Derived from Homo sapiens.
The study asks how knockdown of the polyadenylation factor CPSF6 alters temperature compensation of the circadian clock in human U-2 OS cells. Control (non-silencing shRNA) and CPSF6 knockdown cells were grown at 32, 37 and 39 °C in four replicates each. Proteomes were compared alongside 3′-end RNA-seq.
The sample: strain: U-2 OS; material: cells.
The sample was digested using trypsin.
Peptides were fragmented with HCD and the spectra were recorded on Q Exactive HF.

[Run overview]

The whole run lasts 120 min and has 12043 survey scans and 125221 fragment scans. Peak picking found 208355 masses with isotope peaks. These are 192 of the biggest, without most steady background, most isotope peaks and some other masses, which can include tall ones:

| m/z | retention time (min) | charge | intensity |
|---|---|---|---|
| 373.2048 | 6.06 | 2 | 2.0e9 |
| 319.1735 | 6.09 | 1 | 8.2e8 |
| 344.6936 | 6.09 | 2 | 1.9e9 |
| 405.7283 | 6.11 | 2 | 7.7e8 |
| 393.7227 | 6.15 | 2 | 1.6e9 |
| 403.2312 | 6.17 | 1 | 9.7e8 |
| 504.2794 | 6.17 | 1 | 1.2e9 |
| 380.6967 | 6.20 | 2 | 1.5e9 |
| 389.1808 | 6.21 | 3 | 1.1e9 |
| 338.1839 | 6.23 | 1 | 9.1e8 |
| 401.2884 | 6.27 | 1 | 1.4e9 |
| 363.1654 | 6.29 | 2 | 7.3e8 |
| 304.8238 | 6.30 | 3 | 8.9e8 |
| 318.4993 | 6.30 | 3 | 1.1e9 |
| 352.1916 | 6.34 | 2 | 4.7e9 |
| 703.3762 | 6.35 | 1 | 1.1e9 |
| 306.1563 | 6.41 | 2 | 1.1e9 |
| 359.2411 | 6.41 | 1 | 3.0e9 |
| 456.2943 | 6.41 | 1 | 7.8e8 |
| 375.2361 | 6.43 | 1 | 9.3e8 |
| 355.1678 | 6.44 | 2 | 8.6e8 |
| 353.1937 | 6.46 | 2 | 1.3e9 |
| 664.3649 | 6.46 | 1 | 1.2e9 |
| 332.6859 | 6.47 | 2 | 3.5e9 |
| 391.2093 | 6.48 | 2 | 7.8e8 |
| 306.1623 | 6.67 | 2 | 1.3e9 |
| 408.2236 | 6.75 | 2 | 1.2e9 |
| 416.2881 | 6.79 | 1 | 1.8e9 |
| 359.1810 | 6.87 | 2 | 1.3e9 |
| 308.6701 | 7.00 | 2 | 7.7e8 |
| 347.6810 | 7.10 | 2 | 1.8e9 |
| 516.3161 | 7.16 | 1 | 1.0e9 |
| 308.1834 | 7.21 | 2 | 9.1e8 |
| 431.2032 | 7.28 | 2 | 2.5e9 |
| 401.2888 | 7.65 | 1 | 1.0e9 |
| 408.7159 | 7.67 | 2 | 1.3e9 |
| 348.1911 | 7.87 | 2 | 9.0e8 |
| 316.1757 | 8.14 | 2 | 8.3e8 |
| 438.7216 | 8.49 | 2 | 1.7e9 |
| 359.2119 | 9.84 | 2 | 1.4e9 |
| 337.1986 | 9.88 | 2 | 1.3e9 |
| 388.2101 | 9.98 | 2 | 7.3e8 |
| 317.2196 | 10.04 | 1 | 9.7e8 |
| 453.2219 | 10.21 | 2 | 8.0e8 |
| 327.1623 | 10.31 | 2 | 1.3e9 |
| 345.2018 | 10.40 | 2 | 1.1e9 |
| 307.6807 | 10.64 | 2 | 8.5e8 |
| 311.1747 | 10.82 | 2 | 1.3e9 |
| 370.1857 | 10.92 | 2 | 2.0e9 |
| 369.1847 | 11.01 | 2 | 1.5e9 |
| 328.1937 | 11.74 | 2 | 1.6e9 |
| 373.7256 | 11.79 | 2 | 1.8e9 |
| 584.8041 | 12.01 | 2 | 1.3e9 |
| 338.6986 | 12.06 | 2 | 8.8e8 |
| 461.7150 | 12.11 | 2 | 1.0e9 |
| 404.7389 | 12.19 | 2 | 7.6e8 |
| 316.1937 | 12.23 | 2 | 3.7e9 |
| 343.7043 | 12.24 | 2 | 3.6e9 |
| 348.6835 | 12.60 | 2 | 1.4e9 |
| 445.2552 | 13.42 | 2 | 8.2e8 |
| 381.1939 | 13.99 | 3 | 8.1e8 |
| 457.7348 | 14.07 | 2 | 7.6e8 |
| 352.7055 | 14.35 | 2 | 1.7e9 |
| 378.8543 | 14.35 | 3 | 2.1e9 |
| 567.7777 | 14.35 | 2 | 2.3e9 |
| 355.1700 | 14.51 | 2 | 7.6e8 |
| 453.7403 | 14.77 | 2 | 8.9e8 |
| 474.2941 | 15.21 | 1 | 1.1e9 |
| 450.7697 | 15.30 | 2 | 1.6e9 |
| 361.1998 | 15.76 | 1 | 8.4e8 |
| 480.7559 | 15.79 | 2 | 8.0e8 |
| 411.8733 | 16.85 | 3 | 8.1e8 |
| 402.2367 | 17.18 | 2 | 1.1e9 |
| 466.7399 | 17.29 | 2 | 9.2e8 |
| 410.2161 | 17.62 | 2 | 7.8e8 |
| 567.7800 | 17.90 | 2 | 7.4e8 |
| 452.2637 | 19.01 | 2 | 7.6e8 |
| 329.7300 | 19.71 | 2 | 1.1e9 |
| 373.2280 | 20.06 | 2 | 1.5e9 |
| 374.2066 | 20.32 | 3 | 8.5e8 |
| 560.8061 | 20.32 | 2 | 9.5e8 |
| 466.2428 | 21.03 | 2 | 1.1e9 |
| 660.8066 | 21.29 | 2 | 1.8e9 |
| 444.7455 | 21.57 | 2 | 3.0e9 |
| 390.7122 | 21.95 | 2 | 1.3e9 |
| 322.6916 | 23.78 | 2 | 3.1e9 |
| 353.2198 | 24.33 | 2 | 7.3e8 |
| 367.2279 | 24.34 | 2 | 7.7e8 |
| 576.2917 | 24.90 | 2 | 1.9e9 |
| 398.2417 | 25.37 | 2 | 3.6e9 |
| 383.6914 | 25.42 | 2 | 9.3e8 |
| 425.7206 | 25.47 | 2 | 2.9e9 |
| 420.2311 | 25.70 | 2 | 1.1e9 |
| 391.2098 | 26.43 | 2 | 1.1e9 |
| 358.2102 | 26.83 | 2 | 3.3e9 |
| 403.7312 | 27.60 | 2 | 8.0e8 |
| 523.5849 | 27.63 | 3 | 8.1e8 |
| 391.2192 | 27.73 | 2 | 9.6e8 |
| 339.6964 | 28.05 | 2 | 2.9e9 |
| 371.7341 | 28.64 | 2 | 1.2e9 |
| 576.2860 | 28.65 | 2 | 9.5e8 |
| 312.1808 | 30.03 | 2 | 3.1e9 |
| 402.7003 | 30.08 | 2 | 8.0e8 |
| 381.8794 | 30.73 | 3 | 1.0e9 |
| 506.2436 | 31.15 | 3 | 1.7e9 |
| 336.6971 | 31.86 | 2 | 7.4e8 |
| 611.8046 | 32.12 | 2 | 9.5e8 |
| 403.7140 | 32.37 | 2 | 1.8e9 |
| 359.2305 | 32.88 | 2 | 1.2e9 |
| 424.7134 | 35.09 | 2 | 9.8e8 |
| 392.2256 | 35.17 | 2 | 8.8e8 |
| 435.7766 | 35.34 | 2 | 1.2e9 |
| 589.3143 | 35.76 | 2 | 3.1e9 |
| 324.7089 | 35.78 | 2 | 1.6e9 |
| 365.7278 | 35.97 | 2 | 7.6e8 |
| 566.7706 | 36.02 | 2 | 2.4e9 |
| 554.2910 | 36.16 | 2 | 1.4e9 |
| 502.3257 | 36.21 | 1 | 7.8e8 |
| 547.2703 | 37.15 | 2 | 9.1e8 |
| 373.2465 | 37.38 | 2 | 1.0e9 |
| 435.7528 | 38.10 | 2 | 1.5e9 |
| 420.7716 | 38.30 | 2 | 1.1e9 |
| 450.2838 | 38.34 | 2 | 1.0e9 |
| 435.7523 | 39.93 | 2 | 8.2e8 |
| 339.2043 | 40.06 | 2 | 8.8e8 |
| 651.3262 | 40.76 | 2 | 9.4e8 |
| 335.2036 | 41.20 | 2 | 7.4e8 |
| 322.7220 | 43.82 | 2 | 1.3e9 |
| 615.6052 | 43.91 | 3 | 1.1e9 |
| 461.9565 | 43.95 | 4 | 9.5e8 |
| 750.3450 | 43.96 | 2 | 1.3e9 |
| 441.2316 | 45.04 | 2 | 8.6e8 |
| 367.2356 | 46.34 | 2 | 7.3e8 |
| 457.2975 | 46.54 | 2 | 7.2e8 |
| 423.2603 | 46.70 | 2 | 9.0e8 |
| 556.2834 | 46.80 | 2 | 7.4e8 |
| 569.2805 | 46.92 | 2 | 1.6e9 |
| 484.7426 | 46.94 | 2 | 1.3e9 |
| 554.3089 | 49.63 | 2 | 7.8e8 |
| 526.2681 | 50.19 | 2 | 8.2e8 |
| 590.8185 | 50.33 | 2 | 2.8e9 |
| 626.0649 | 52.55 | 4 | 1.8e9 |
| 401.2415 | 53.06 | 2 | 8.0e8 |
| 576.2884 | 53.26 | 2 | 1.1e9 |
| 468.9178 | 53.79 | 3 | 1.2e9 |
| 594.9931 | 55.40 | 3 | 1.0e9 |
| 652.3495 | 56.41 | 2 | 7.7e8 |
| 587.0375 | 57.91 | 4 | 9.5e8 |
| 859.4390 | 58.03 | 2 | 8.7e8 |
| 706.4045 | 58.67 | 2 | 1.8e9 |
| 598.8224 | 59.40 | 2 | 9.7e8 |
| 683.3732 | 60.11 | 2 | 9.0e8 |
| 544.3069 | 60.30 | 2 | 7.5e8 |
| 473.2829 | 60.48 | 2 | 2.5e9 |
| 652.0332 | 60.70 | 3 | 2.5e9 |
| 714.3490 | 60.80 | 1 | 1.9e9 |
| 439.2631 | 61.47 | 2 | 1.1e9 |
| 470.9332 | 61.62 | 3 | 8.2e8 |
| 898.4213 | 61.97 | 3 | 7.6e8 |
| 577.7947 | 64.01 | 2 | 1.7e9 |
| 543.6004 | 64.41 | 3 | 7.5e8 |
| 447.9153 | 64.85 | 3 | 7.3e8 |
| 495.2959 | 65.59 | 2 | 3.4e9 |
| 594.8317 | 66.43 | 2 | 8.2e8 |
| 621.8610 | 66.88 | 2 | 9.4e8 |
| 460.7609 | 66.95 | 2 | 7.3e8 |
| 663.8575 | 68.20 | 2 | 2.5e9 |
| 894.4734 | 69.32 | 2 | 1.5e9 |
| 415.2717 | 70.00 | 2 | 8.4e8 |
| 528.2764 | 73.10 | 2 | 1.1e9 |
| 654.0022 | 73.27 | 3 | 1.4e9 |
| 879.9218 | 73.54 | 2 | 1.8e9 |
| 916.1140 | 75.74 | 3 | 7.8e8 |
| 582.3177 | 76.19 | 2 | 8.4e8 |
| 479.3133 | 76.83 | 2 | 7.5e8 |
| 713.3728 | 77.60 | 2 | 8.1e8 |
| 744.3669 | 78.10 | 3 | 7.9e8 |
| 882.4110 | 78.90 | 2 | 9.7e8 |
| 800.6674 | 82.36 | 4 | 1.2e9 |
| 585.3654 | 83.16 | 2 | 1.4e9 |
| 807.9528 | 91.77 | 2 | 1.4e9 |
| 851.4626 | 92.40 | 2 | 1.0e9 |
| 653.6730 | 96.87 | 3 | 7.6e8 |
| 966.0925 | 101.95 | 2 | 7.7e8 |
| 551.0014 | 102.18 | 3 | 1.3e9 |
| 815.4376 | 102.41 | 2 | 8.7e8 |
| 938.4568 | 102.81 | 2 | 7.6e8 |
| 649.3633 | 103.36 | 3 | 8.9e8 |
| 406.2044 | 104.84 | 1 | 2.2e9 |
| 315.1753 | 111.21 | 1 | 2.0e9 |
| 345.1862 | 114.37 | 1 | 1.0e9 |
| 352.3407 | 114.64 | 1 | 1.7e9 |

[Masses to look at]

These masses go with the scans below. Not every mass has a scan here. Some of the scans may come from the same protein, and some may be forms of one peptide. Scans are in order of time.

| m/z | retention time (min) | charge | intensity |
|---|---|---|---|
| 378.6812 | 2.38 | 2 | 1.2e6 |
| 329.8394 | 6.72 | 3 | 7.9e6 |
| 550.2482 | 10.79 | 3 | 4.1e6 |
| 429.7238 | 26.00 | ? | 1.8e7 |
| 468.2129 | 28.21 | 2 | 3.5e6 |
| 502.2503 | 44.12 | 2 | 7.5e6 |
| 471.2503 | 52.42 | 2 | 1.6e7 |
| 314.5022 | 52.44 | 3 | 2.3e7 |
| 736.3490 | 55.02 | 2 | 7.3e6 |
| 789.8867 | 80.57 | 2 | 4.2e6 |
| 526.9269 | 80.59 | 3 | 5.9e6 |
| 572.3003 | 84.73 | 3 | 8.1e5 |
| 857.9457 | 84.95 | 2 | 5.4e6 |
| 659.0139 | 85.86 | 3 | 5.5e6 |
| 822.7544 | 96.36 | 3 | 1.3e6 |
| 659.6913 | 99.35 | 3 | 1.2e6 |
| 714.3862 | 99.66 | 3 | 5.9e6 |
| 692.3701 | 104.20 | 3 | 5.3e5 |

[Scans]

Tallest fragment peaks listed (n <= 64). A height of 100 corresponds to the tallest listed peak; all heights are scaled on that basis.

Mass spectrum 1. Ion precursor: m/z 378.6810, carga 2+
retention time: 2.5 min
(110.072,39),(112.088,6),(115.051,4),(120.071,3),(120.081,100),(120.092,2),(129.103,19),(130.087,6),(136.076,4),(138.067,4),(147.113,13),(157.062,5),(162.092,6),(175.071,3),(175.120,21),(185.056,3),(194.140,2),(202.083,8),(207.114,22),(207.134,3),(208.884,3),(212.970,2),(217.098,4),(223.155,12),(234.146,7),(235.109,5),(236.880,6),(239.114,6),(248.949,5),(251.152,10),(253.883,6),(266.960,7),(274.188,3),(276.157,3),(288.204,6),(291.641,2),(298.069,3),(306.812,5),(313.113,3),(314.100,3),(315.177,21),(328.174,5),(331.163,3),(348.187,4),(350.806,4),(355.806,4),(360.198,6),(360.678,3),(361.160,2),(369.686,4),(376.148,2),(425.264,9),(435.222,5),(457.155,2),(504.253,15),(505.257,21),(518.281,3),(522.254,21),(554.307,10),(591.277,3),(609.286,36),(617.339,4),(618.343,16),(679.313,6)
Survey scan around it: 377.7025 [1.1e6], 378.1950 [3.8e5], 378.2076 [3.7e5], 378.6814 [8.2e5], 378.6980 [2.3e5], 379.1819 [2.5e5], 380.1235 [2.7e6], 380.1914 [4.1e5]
Possible peptides:
- FSSSNSK (prob. 99%)
Annotated peaks: 120.081 [imm. F]; 129.103 [y1-H2O]; 130.087 [y1-NH3]; 147.113 [y1]; 207.114 [a2]; 217.098 [b2-H2O]; 234.146 [y2]; 235.109 [b2]; 331.163 [y3-NH3]; 348.187 [y3]; 376.148 [internal SSSN]; 435.222 [y4]; 522.254 [y5]; 591.277 [y6-H2O]; 609.286 [y6]

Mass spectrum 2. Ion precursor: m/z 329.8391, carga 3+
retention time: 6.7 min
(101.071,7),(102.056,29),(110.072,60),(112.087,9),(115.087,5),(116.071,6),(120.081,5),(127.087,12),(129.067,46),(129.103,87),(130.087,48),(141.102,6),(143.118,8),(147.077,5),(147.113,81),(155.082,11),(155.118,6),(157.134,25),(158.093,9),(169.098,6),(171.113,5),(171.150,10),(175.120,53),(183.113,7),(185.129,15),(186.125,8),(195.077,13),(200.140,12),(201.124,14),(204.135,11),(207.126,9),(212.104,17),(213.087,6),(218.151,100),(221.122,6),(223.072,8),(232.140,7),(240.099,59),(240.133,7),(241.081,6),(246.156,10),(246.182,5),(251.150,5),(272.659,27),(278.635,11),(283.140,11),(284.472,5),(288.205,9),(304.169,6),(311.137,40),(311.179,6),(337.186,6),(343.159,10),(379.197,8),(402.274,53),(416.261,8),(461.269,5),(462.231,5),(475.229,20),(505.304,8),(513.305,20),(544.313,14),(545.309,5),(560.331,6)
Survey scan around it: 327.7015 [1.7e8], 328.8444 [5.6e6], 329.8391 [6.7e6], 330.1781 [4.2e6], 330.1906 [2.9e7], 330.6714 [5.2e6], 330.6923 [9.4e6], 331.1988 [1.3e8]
Possible peptides:
- RFHDEVGK (prob. 98%)
Annotated peaks: 102.056 [imm. E]; 110.072 [imm. H]; 112.087 [imm. R-NH3]; 120.081 [imm. F]; 129.103 [y1-H2O]; 130.087 [y1-NH3]; 147.113 [y1]; 186.125 [y2-H2O]; 204.135 [y2]; 221.122 [b3(2+)]; 278.635 [b4(2+)]; 343.159 [b5(2+)]

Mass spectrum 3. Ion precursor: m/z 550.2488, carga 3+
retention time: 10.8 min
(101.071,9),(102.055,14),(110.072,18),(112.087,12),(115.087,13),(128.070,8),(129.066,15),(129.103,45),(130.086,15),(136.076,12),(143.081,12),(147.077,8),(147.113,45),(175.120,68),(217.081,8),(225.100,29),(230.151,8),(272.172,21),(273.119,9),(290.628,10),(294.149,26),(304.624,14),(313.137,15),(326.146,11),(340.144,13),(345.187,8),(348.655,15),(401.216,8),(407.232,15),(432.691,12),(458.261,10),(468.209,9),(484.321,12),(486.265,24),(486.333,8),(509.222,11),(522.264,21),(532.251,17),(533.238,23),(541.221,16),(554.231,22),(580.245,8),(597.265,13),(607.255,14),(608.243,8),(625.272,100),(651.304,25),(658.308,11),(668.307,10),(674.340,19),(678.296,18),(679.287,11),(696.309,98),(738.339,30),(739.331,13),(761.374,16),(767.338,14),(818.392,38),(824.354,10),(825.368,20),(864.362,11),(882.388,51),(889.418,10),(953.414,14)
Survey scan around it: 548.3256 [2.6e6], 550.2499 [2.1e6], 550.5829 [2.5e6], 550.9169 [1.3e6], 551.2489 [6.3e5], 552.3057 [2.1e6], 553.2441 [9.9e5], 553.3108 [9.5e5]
Possible peptides:
- SHSQGGAAAGSSEDLM[Oxidation]K (prob. 99%)
Annotated peaks: 101.071 [imm. Q]; 102.055 [imm. E]; 110.072 [imm. H]; 115.087 [internal AA-CO]; 129.066 [internal GA]; 129.103 [y1-H2O]; 130.086 [y1-NH3]; 143.081 [internal AA]; 147.113 [y1]; 217.081 [internal SE]; 225.100 [b2]; 230.151 [y2-CH4SO]; 273.119 [internal SQG]; 294.149 [y2]; 304.624 [b7-NH3(2+)]; 313.137 [b7(2+)]; 340.144 [b8-NH3(2+)]; 348.655 [b8(2+)]; 407.232 [y3]; 432.691 [y8-H2O(2+)]; 458.261 [y4-CH4SO]; 468.209 [y9-H2O(2+)]; 522.264 [y4]; 554.231 [b6]; 607.255 [b7-H2O]; 608.243 [b7-NH3]; 625.272 [b7]; 651.304 [y5]; 674.340 [y6-CH4SO]; 678.296 [b15(2+)]; 679.287 [b8-NH3]; 696.309 [b8]; 738.339 [y6]; 761.374 [y7-CH4SO]; 767.338 [b9]; 818.392 [y8-CH4SO]; 824.354 [b10]; 825.368 [y7]; 882.388 [y8]; 953.414 [y9]

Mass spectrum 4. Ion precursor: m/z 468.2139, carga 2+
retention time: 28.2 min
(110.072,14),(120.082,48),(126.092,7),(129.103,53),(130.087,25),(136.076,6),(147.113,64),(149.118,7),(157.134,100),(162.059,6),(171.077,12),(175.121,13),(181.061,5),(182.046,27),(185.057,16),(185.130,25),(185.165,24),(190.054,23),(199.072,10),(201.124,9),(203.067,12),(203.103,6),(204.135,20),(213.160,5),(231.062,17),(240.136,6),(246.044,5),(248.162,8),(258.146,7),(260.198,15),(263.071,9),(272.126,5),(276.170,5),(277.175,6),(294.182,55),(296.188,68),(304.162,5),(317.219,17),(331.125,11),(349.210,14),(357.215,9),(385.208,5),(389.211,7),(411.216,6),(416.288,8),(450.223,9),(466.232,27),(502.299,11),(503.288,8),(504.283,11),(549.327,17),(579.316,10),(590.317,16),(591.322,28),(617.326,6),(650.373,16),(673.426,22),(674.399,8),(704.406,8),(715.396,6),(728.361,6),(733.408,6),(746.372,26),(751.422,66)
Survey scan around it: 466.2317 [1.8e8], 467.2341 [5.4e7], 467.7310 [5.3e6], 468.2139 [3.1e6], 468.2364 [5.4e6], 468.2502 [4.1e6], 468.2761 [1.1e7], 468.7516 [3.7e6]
Possible peptides:
- [Acetyl]-M[Oxidation]EDEVVR (prob. 90%)
Annotated peaks: 162.059 [a1]; 175.121 [y1]; 190.054 [b1]; 502.299 [y4]; 617.326 [y5]; 728.361 [y6-H2O]; 746.372 [y6]

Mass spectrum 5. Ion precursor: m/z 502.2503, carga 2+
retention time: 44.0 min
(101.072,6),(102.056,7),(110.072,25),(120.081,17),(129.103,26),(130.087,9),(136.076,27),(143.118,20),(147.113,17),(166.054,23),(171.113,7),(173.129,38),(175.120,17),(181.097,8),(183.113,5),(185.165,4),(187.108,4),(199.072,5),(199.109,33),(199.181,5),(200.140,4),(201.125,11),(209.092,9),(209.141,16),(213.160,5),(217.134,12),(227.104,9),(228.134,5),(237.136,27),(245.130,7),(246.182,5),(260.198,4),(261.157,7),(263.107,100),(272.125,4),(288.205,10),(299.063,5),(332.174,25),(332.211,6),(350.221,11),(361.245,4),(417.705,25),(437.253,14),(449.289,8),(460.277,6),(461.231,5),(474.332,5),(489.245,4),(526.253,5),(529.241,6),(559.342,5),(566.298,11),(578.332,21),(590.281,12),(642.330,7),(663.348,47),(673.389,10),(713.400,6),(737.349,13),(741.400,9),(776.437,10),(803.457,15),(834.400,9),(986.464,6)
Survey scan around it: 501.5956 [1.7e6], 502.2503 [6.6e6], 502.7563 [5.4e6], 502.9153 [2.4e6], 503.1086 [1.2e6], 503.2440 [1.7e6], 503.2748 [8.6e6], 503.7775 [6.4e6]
Possible peptides:
- HVLVEYPM[Oxidation] (prob. 99%)
Annotated peaks: 102.056 [imm. E]; 110.072 [imm. H]; 136.076 [imm. Y]; 166.054 [y1]; 199.109 [y2-CH4SO]; 209.141 [a2]; 237.136 [b2]; 263.107 [y2]; 332.211 [b3-H2O]; 350.221 [b3]; 449.289 [b4]; 578.332 [b5]; 590.281 [y5-CH4SO]; 713.400 [a6]; 741.400 [b6]

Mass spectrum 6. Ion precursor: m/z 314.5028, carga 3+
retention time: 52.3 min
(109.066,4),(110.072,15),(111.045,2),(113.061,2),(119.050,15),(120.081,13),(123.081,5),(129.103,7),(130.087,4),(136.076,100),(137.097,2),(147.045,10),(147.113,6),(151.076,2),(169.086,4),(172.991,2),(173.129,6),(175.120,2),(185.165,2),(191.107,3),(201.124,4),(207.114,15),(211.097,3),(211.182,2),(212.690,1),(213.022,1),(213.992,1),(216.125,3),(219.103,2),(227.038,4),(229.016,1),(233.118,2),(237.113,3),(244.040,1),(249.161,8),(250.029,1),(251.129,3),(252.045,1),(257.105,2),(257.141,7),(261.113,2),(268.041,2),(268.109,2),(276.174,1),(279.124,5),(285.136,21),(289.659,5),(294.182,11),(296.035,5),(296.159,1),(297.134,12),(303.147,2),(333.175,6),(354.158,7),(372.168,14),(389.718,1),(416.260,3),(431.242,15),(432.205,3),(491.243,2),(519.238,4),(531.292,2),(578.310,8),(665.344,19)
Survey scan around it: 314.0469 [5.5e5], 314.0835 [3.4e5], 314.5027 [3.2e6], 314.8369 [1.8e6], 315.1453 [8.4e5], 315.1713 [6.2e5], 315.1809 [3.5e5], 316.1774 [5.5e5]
Possible peptides:
- YLSFHFK (prob. 99%)
Annotated peaks: 110.072 [imm. H]; 120.081 [imm. F]; 129.103 [y1-H2O]; 130.087 [y1-NH3]; 136.076 [imm. Y]; 147.113 [y1]; 173.129 [internal LS-CO]; 201.124 [internal LS]; 216.125 [y3(2+)]; 249.161 [a2]; 257.141 [internal FH-CO]; 276.174 [y2-H2O]; 285.136 [internal FH]; 289.659 [y4(2+)]; 294.182 [y2]; 333.175 [y5(2+)]; 354.158 [internal SFH-H2O]; 372.168 [internal SFH]; 389.718 [y6(2+)]; 431.242 [y3]; 432.205 [internal FHF]; 519.238 [internal SFHF]; 578.310 [y4]; 665.344 [y5]

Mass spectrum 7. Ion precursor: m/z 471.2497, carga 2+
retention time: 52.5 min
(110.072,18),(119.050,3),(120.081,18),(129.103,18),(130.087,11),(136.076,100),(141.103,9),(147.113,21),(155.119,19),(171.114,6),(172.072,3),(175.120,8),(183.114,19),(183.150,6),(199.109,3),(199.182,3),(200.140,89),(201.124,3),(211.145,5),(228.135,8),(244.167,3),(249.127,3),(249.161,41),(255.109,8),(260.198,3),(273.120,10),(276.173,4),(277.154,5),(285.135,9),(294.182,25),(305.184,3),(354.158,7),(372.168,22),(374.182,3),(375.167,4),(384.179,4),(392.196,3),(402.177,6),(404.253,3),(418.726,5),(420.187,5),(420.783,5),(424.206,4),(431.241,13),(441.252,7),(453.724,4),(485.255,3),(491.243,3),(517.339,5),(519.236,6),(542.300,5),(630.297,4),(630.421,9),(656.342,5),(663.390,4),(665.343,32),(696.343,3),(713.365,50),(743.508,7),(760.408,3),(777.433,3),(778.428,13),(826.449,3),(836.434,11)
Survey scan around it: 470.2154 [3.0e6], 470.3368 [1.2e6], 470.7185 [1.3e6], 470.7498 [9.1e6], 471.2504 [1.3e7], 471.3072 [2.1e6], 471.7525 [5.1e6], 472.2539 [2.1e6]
Same neutral mass as scan 6, in a different charge state and at about the same time. Recurring here: scan 6's y1, y2, y3 and y5.
Possible peptides:
- YLSFHFK (prob. 85%)
Annotated peaks: 110.072 [imm. H]; 120.081 [imm. F]; 129.103 [y1-H2O]; 130.087 [y1-NH3]; 136.076 [imm. Y]; 147.113 [y1]; 183.114 [internal LS-H2O]; 201.124 [internal LS]; 249.161 [a2]; 276.173 [y2-H2O]; 277.154 [b2]; 285.135 [internal FH]; 294.182 [y2]; 354.158 [internal SFH-H2O]; 372.168 [internal SFH]; 431.241 [y3]; 485.255 [internal LSFH]; 519.236 [internal SFHF]; 665.343 [y5]; 778.428 [y6]
Probably mixed in: NIGNTFFK, charge 2, m/z 470.75; its peaks: 228.135 [b2]; 441.252 [y3]; 542.300 [y4]; 656.342 [y5]; 713.365 [y6]; 826.449 [y7]

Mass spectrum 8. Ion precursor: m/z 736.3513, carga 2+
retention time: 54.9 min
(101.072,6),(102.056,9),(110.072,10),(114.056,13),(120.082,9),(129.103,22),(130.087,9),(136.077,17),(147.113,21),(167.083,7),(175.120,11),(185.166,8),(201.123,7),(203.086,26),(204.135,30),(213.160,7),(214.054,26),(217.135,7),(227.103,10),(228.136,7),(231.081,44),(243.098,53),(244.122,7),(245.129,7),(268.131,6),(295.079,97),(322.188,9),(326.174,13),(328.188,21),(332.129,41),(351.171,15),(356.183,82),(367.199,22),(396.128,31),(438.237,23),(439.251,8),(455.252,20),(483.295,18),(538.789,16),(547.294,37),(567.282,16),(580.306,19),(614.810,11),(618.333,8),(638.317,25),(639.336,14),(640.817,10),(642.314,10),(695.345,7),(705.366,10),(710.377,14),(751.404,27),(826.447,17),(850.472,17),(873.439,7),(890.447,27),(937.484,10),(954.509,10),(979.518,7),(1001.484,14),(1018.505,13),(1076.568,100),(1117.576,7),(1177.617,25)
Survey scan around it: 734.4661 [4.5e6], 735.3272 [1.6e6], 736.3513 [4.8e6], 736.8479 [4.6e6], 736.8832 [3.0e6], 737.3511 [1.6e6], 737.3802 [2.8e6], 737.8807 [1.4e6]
Possible peptides:
- M[Oxidation]M[Oxidation]TPEVLAEAYGK (prob. 99%)
Annotated peaks: 102.056 [imm. E]; 129.103 [y1-H2O]; 130.087 [y1-NH3]; 136.077 [imm. Y]; 147.113 [y1]; 204.135 [y2]; 231.081 [b2-CH4SO]; 295.079 [b2]; 326.174 [internal PEV]; 332.129 [b3-CH4SO]; 367.199 [y3]; 396.128 [b3]; 438.237 [y4]; 538.789 [y10(2+)]; 567.282 [y5]; 580.306 [y11-H2O(2+)]; 638.317 [y6]; 639.336 [internal PEVLAE]; 751.404 [y7]; 850.472 [y8]; 979.518 [y9]; 1076.568 [y10]; 1177.617 [y11]

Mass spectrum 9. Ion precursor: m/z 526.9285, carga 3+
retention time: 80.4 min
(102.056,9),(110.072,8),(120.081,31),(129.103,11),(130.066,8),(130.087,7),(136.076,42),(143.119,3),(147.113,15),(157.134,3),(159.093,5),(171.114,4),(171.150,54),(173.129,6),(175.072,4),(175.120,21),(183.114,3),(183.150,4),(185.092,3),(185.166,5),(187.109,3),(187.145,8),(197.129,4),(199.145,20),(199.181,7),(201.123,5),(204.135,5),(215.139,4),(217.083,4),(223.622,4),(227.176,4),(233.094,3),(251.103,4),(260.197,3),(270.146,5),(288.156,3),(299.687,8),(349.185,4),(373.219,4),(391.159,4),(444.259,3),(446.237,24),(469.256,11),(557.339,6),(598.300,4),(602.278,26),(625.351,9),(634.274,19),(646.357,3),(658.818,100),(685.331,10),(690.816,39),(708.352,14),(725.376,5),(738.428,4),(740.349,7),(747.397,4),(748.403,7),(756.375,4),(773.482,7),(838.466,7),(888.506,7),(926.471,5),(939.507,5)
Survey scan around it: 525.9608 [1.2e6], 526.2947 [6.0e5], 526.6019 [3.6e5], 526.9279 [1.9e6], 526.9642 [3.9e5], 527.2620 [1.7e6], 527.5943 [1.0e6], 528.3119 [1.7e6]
Possible peptides:
- VVIGM[Oxidation]DVAASEFFR plus a sodium ion in place of a proton (+21.982 Da), site not determined (prob. 90%)
Annotated peaks: 102.056 [imm. E]; 120.081 [imm. F]; 171.150 [a2]; 175.120 [y1]; 199.145 [b2]; 469.256 [y3]; 598.300 [y4]; 602.278 [y11-CH4SO(2+)]; 634.274 [y11(2+)]; 658.818 [y12-CH4SO(2+)]; 685.331 [y5]; 690.816 [y12(2+)]; 708.352 [y13-CH4SO(2+)]; 740.349 [y13(2+)]; 756.375 [y6]; 926.471 [y8]

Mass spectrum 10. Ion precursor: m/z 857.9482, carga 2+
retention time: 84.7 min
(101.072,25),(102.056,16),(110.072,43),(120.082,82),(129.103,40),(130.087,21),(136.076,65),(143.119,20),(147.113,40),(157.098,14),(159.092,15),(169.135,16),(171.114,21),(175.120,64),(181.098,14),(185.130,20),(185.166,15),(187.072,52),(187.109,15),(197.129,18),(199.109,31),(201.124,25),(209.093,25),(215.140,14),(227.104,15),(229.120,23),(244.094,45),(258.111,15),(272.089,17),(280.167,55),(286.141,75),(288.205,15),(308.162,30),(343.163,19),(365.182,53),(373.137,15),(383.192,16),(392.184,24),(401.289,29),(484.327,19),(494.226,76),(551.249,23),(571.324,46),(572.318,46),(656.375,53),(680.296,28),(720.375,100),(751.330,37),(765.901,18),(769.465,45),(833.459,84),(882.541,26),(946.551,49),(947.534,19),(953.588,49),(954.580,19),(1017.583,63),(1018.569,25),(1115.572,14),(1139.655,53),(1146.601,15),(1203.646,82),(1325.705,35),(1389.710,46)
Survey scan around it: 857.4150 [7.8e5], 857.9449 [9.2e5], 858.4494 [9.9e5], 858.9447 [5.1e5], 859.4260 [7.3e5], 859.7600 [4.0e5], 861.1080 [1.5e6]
Possible peptides:
- EPVGEGEALLGM[Oxidation]DLLR (prob. 90%)
Annotated peaks: 102.056 [a1]; 129.103 [internal VG-CO]; 143.119 [internal LG-CO]; 157.098 [internal VG]; 169.135 [internal PV-CO]; 171.114 [internal LG]; 175.120 [y1]; 185.130 [internal AL]; 187.072 [internal GE]; 197.129 [internal PV]; 199.109 [a2]; 201.124 [internal DL-CO]; 209.093 [b2-H2O]; 227.104 [b2]; 229.120 [internal DL]; 244.094 [internal GEG]; 258.111 [internal GEA]; 286.141 [internal VGE]; 288.205 [y2]; 308.162 [b3-H2O]; 343.163 [internal VGEG]; 365.182 [b4-H2O]; 373.137 [internal GEGE]; 383.192 [b4]; 401.289 [y3]; 494.226 [b5-H2O]; 551.249 [b6-H2O]; 656.375 [y6-CH4SO]; 680.296 [b7-H2O]; 720.375 [y6]; 751.330 [b8-H2O]; 769.465 [y7-CH4SO]; 833.459 [y7]; 882.541 [y8-CH4SO]; 946.551 [y8]; 953.588 [y9-CH4SO]; 1017.583 [y9]; 1139.655 [y11-CH4SO]; 1203.646 [y11]; 1325.705 [y13-CH4SO]; 1389.710 [y13]

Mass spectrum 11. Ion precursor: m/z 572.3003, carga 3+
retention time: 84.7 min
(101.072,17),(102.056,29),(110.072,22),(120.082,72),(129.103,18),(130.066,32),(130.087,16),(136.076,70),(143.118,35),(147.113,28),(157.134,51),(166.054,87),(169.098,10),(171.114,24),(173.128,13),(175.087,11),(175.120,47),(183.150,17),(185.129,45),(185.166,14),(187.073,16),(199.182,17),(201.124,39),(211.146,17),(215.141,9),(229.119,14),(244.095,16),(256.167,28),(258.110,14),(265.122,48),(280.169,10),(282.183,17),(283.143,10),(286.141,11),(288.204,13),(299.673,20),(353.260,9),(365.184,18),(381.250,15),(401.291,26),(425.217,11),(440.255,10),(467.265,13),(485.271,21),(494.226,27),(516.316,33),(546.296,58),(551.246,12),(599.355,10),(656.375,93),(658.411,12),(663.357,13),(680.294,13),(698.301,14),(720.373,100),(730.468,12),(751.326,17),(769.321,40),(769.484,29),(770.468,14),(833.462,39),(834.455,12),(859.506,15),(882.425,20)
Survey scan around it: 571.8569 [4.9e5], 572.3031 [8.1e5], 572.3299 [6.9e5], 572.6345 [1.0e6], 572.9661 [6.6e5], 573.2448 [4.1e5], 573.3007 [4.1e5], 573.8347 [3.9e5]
The same neutral mass as scan 10, at another charge and at about the same time. The peaks in common include that scan's y1, y2, y3, y6 and y7.
Possible peptides:
- EPVGEGEALLGM[Oxidation]DLLR (prob. 99%)
Annotated peaks: 102.056 [a1]; 175.120 [y1]; 244.095 [internal GEG]; 258.110 [internal GEA]; 286.141 [internal VGE]; 288.204 [y2]; 365.184 [b4-H2O]; 401.291 [y3]; 494.226 [b5-H2O]; 516.316 [y4]; 551.246 [b6-H2O]; 599.355 [y5-CH4SO]; 656.375 [y6-CH4SO]; 663.357 [y5]; 680.294 [b7-H2O]; 698.301 [b7]; 720.373 [y6]; 751.326 [b8-H2O]; 833.462 [y7]; 882.425 [b9]

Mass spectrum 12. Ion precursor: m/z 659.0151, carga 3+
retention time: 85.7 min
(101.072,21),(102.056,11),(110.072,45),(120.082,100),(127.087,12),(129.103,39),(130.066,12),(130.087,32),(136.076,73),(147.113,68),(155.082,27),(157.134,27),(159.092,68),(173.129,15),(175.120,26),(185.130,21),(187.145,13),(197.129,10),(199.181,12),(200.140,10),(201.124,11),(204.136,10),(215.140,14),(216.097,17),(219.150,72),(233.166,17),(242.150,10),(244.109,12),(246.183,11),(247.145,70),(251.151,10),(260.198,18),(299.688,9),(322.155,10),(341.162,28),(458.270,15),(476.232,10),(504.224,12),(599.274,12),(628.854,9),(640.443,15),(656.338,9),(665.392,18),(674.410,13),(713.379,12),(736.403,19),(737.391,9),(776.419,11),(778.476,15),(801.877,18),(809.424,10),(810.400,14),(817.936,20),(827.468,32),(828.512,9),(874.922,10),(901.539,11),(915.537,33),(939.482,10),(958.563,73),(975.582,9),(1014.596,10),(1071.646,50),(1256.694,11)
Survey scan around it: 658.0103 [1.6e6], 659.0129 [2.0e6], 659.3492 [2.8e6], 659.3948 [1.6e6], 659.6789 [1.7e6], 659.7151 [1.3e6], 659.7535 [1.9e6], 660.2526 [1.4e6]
Possible peptides:
- PGWYSQGNAVHLYELLK (prob. 99%)
Annotated peaks: 101.072 [imm. Q]; 102.056 [imm. E]; 110.072 [imm. H]; 127.087 [a2]; 129.103 [y1-H2O]; 130.087 [y1-NH3]; 136.076 [imm. Y]; 147.113 [y1]; 155.082 [b2]; 159.092 [imm. W]; 187.145 [y3(2+)]; 216.097 [internal SQ]; 244.109 [internal GW]; 251.151 [internal HL]; 260.198 [y2]; 341.162 [b3]; 458.270 [y7(2+)]; 476.232 [a4]; 504.224 [b4]; 599.274 [b11(2+)]; 628.854 [y11(2+)]; 665.392 [y5]; 736.403 [y13(2+)]; 778.476 [y6]; 801.877 [b14(2+)]; 809.424 [y14-NH3(2+)]; 817.936 [y14(2+)]; 915.537 [y7]; 939.482 [y16(2+)]; 1014.596 [y8]; 1256.694 [y11]

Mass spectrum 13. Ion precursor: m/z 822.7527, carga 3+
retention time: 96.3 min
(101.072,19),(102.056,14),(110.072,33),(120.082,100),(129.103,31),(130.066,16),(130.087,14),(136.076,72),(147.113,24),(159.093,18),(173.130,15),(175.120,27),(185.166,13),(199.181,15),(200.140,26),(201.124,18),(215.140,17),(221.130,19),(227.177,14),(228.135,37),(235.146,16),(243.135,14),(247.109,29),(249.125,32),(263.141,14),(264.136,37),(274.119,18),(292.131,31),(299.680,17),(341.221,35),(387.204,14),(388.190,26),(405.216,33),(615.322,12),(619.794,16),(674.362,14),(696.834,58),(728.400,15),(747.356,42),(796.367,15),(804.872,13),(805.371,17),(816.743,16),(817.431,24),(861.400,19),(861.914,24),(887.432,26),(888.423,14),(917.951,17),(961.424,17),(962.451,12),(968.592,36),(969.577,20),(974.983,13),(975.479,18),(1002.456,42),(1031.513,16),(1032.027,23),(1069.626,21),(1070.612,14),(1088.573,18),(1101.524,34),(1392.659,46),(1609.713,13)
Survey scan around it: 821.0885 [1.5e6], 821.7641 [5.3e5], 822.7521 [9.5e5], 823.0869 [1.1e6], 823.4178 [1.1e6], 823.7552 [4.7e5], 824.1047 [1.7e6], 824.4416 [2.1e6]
Possible peptides:
- QYLLNLIDTPGHVDFSYEVSR (prob. 99%)
Annotated peaks: 101.072 [a1]; 102.056 [imm. E]; 110.072 [imm. H]; 120.082 [imm. F]; 136.076 [imm. Y]; 175.120 [y1]; 199.181 [internal LL-CO]; 200.140 [internal LN-CO]; 227.177 [internal LL]; 228.135 [internal LN]; 264.136 [a2]; 274.119 [b2-H2O]; 292.131 [b2]; 341.221 [internal LLN]; 387.204 [b3-H2O]; 388.190 [b3-NH3]; 405.216 [b3]; 615.322 [b5-NH3]; 619.794 [y10(2+)]; 674.362 [b12-H2O(2+)]; 696.834 [y12(2+)]; 728.400 [b6-NH3]; 747.356 [y13(2+)]; 796.367 [y14-NH3(2+)]; 804.872 [y14(2+)]; 805.371 [y14(2+) 13C]; 816.743 [p-H2O(3+)]; 861.400 [y15(2+)]; 887.432 [y7]; 917.951 [y16(2+)]; 974.983 [y17(2+)]; 975.479 [y17(2+) 13C]; 1002.456 [y8]; 1031.513 [y18(2+)]; 1101.524 [y9]; 1392.659 [y12]

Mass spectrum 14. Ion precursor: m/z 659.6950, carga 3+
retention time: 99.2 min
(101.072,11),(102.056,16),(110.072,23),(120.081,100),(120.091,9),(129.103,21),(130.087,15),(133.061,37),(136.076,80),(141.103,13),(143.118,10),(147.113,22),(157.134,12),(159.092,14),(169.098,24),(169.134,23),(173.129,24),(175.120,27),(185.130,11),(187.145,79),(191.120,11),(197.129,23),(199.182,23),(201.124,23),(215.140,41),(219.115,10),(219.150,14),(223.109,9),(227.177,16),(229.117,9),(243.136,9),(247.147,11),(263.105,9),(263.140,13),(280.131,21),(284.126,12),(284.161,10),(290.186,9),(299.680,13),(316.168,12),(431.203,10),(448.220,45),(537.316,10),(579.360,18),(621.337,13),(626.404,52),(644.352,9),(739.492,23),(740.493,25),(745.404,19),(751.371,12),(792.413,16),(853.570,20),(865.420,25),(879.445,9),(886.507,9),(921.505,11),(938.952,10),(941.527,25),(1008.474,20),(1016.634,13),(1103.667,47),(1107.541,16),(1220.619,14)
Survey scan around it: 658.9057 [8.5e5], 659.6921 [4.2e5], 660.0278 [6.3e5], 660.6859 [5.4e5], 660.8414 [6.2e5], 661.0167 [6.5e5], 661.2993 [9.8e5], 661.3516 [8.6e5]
Possible peptides:
- HIADLAGNSEVILPVPAFN (prob. 90%)
Annotated peaks: 102.056 [imm. E]; 110.072 [imm. H]; 120.081 [imm. F]; 133.061 [y1]; 219.115 [b4(2+)]; 263.105 [y2-NH3]; 280.131 [y2]; 316.168 [internal PAF]; 448.220 [y4]; 621.337 [b6]; 644.352 [y6]; 792.413 [b8]; 879.445 [b9]; 1008.474 [b10]; 1107.541 [b11]; 1220.619 [b12]

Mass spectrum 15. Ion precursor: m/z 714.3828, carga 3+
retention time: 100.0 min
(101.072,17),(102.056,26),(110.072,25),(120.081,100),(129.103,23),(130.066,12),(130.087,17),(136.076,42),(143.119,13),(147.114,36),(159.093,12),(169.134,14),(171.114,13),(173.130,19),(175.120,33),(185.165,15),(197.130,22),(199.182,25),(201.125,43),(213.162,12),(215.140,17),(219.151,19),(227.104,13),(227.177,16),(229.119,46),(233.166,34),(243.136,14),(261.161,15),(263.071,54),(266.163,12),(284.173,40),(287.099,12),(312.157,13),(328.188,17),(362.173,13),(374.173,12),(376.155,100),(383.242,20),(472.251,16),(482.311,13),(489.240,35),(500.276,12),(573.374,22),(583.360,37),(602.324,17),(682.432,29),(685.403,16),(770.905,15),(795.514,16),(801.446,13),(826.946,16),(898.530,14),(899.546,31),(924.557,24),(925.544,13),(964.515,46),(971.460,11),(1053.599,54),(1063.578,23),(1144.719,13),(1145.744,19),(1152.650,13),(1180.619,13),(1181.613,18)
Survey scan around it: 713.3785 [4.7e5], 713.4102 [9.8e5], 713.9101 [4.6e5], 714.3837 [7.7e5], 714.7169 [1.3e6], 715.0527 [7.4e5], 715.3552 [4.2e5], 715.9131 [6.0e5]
Possible peptides:
- M[Oxidation]DILLN[Deamidated]GNTVEELVTVVHK (prob. 80%)
- M[Oxidation]DILLNGN[Deamidated]TVEELVTVVHK (prob. 15%)
Annotated peaks, taking the likeliest candidate: 102.056 [imm. E]; 110.072 [imm. H]; 129.103 [y1-H2O]; 130.087 [y1-NH3]; 147.114 [y1]; 263.071 [b2]; 266.163 [y2-H2O]; 284.173 [y2]; 287.099 [internal N[Deamidated]GN]; 312.157 [b3-CH4SO]; 376.155 [b3]; 383.242 [y3]; 482.311 [y4]; 489.240 [b4]; 583.360 [y5]; 602.324 [b5]; 682.432 [y6]; 795.514 [y7]; 826.946 [y15(2+)]; 924.557 [y8]; 971.460 [b9-H2O]; 1053.599 [y9]

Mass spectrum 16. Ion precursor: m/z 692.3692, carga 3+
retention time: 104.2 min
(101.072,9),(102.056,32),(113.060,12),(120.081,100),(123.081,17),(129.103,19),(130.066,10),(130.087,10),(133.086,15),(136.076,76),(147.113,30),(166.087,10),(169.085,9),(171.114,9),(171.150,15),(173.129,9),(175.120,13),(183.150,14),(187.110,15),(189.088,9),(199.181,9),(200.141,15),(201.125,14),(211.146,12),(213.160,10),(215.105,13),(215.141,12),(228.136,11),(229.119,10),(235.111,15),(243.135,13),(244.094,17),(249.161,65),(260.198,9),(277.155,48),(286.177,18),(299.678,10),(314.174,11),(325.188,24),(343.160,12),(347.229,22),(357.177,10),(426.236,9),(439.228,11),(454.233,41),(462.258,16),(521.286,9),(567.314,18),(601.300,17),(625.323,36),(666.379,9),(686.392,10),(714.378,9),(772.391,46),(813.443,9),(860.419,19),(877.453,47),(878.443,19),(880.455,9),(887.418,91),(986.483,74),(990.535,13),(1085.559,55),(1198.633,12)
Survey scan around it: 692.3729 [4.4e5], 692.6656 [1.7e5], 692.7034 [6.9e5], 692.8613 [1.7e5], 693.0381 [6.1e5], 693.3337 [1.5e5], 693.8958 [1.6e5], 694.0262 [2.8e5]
Possible peptides:
- YLFPLNEIVVDFYDSLK (prob. 99%)
Annotated peaks: 102.056 [imm. E]; 120.081 [imm. F]; 129.103 [y1-H2O]; 130.087 [y1-NH3]; 136.076 [imm. Y]; 147.113 [y1]; 173.129 [internal SL-CO]; 183.150 [internal PL-CO]; 187.110 [internal VD-CO]; 200.141 [internal LN-CO]; 201.125 [internal SL]; 211.146 [internal PL]; 213.160 [internal IV]; 215.105 [internal VD]; 215.141 [internal EI-CO]; 228.136 [internal LN]; 243.135 [internal EI]; 244.094 [internal NE]; 249.161 [a2]; 260.198 [y2]; 277.155 [b2]; 314.174 [internal VVD]; 325.188 [internal PLN]; 347.229 [y3]; 357.177 [internal LNE]; 454.233 [internal PLNE]; 462.258 [y4]; 567.314 [internal PLNEI]; 625.323 [y5]; 772.391 [y6]; 860.419 [b7-NH3]; 877.453 [b7]; 887.418 [y7]; 986.483 [y8]; 990.535 [b8]; 1085.559 [y9]; 1198.633 [y10]

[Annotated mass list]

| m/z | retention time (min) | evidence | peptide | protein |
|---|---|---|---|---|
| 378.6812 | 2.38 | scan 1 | FSSSNSK | NT5DC1 |
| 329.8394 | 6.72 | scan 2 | RFHDEVGK | GGA1 |
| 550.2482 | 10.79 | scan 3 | SHSQGGAAAGSSEDLM[Oxidation]K | GGA1 |
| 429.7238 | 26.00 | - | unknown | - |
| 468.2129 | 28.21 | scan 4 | [Acetyl]-M[Oxidation]EDEVVR | TCEA1 |
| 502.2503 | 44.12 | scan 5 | HVLVEYPM[Oxidation] | BLVRA |
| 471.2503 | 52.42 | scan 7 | YLSFHFK | BLVRA |
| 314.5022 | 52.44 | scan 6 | YLSFHFK | BLVRA |
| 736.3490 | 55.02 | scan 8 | M[Oxidation]M[Oxidation]TPEVLAEAYGK | NT5DC1 |
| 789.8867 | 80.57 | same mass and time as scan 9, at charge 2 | VVIGM[Oxidation]DVAASEFFR plus a sodium ion in place of a proton (+21.982 Da), site not determined | ENO1 |
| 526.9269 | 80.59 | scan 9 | VVIGM[Oxidation]DVAASEFFR with a sodium ion in place of a proton (+21.982 Da) (unlocalised) | ENO1 |
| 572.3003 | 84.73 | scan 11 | EPVGEGEALLGM[Oxidation]DLLR | SCRN2 |
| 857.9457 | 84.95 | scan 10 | EPVGEGEALLGM[Oxidation]DLLR | SCRN2 |
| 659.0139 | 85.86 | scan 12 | PGWYSQGNAVHLYELLK | NT5DC1 |
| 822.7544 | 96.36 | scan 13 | QYLLNLIDTPGHVDFSYEVSR | GUF1 |
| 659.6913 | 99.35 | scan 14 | HIADLAGNSEVILPVPAFN | ENO1 |
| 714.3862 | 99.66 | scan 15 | M[Oxidation]DILLN[Deamidated]GNTVEELVTVVHK (site uncertain) | GUF1 |
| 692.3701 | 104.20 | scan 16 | YLFPLNEIVVDFYDSLK | GUF1 |

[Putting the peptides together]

- Scans 1, 8 and 12: 3 peptides of 5'-nucleotidase domain-containing protein 1 (NT5DC1, Q5TFE4). These scans cover residues 93-105, 282-298 and 428-434 of its 455 residues.
- Scans 2 and 3: 2 peptides of ADP-ribosylation factor-binding protein GGA1 (GGA1, Q9UJY5). These scans cover residues 80-87 and 234-250 of its 639 residues.
- Scans 5, 6 and 7: 2 peptides of Biliverdin reductase A (BLVRA, P53004). These scans cover residues 93-100 and 228-234 of its 296 residues.
- Scans 9 and 14: 2 peptides of Alpha-enolase (ENO1, P06733). These scans cover residues 133-151 and 240-253 of its 434 residues.
- Scans 13, 15 and 16: 3 peptides of Translation factor GUF1, mitochondrial (GUF1, Q8N442). These scans cover residues 133-153, 514-530 and 554-572 of its 669 residues.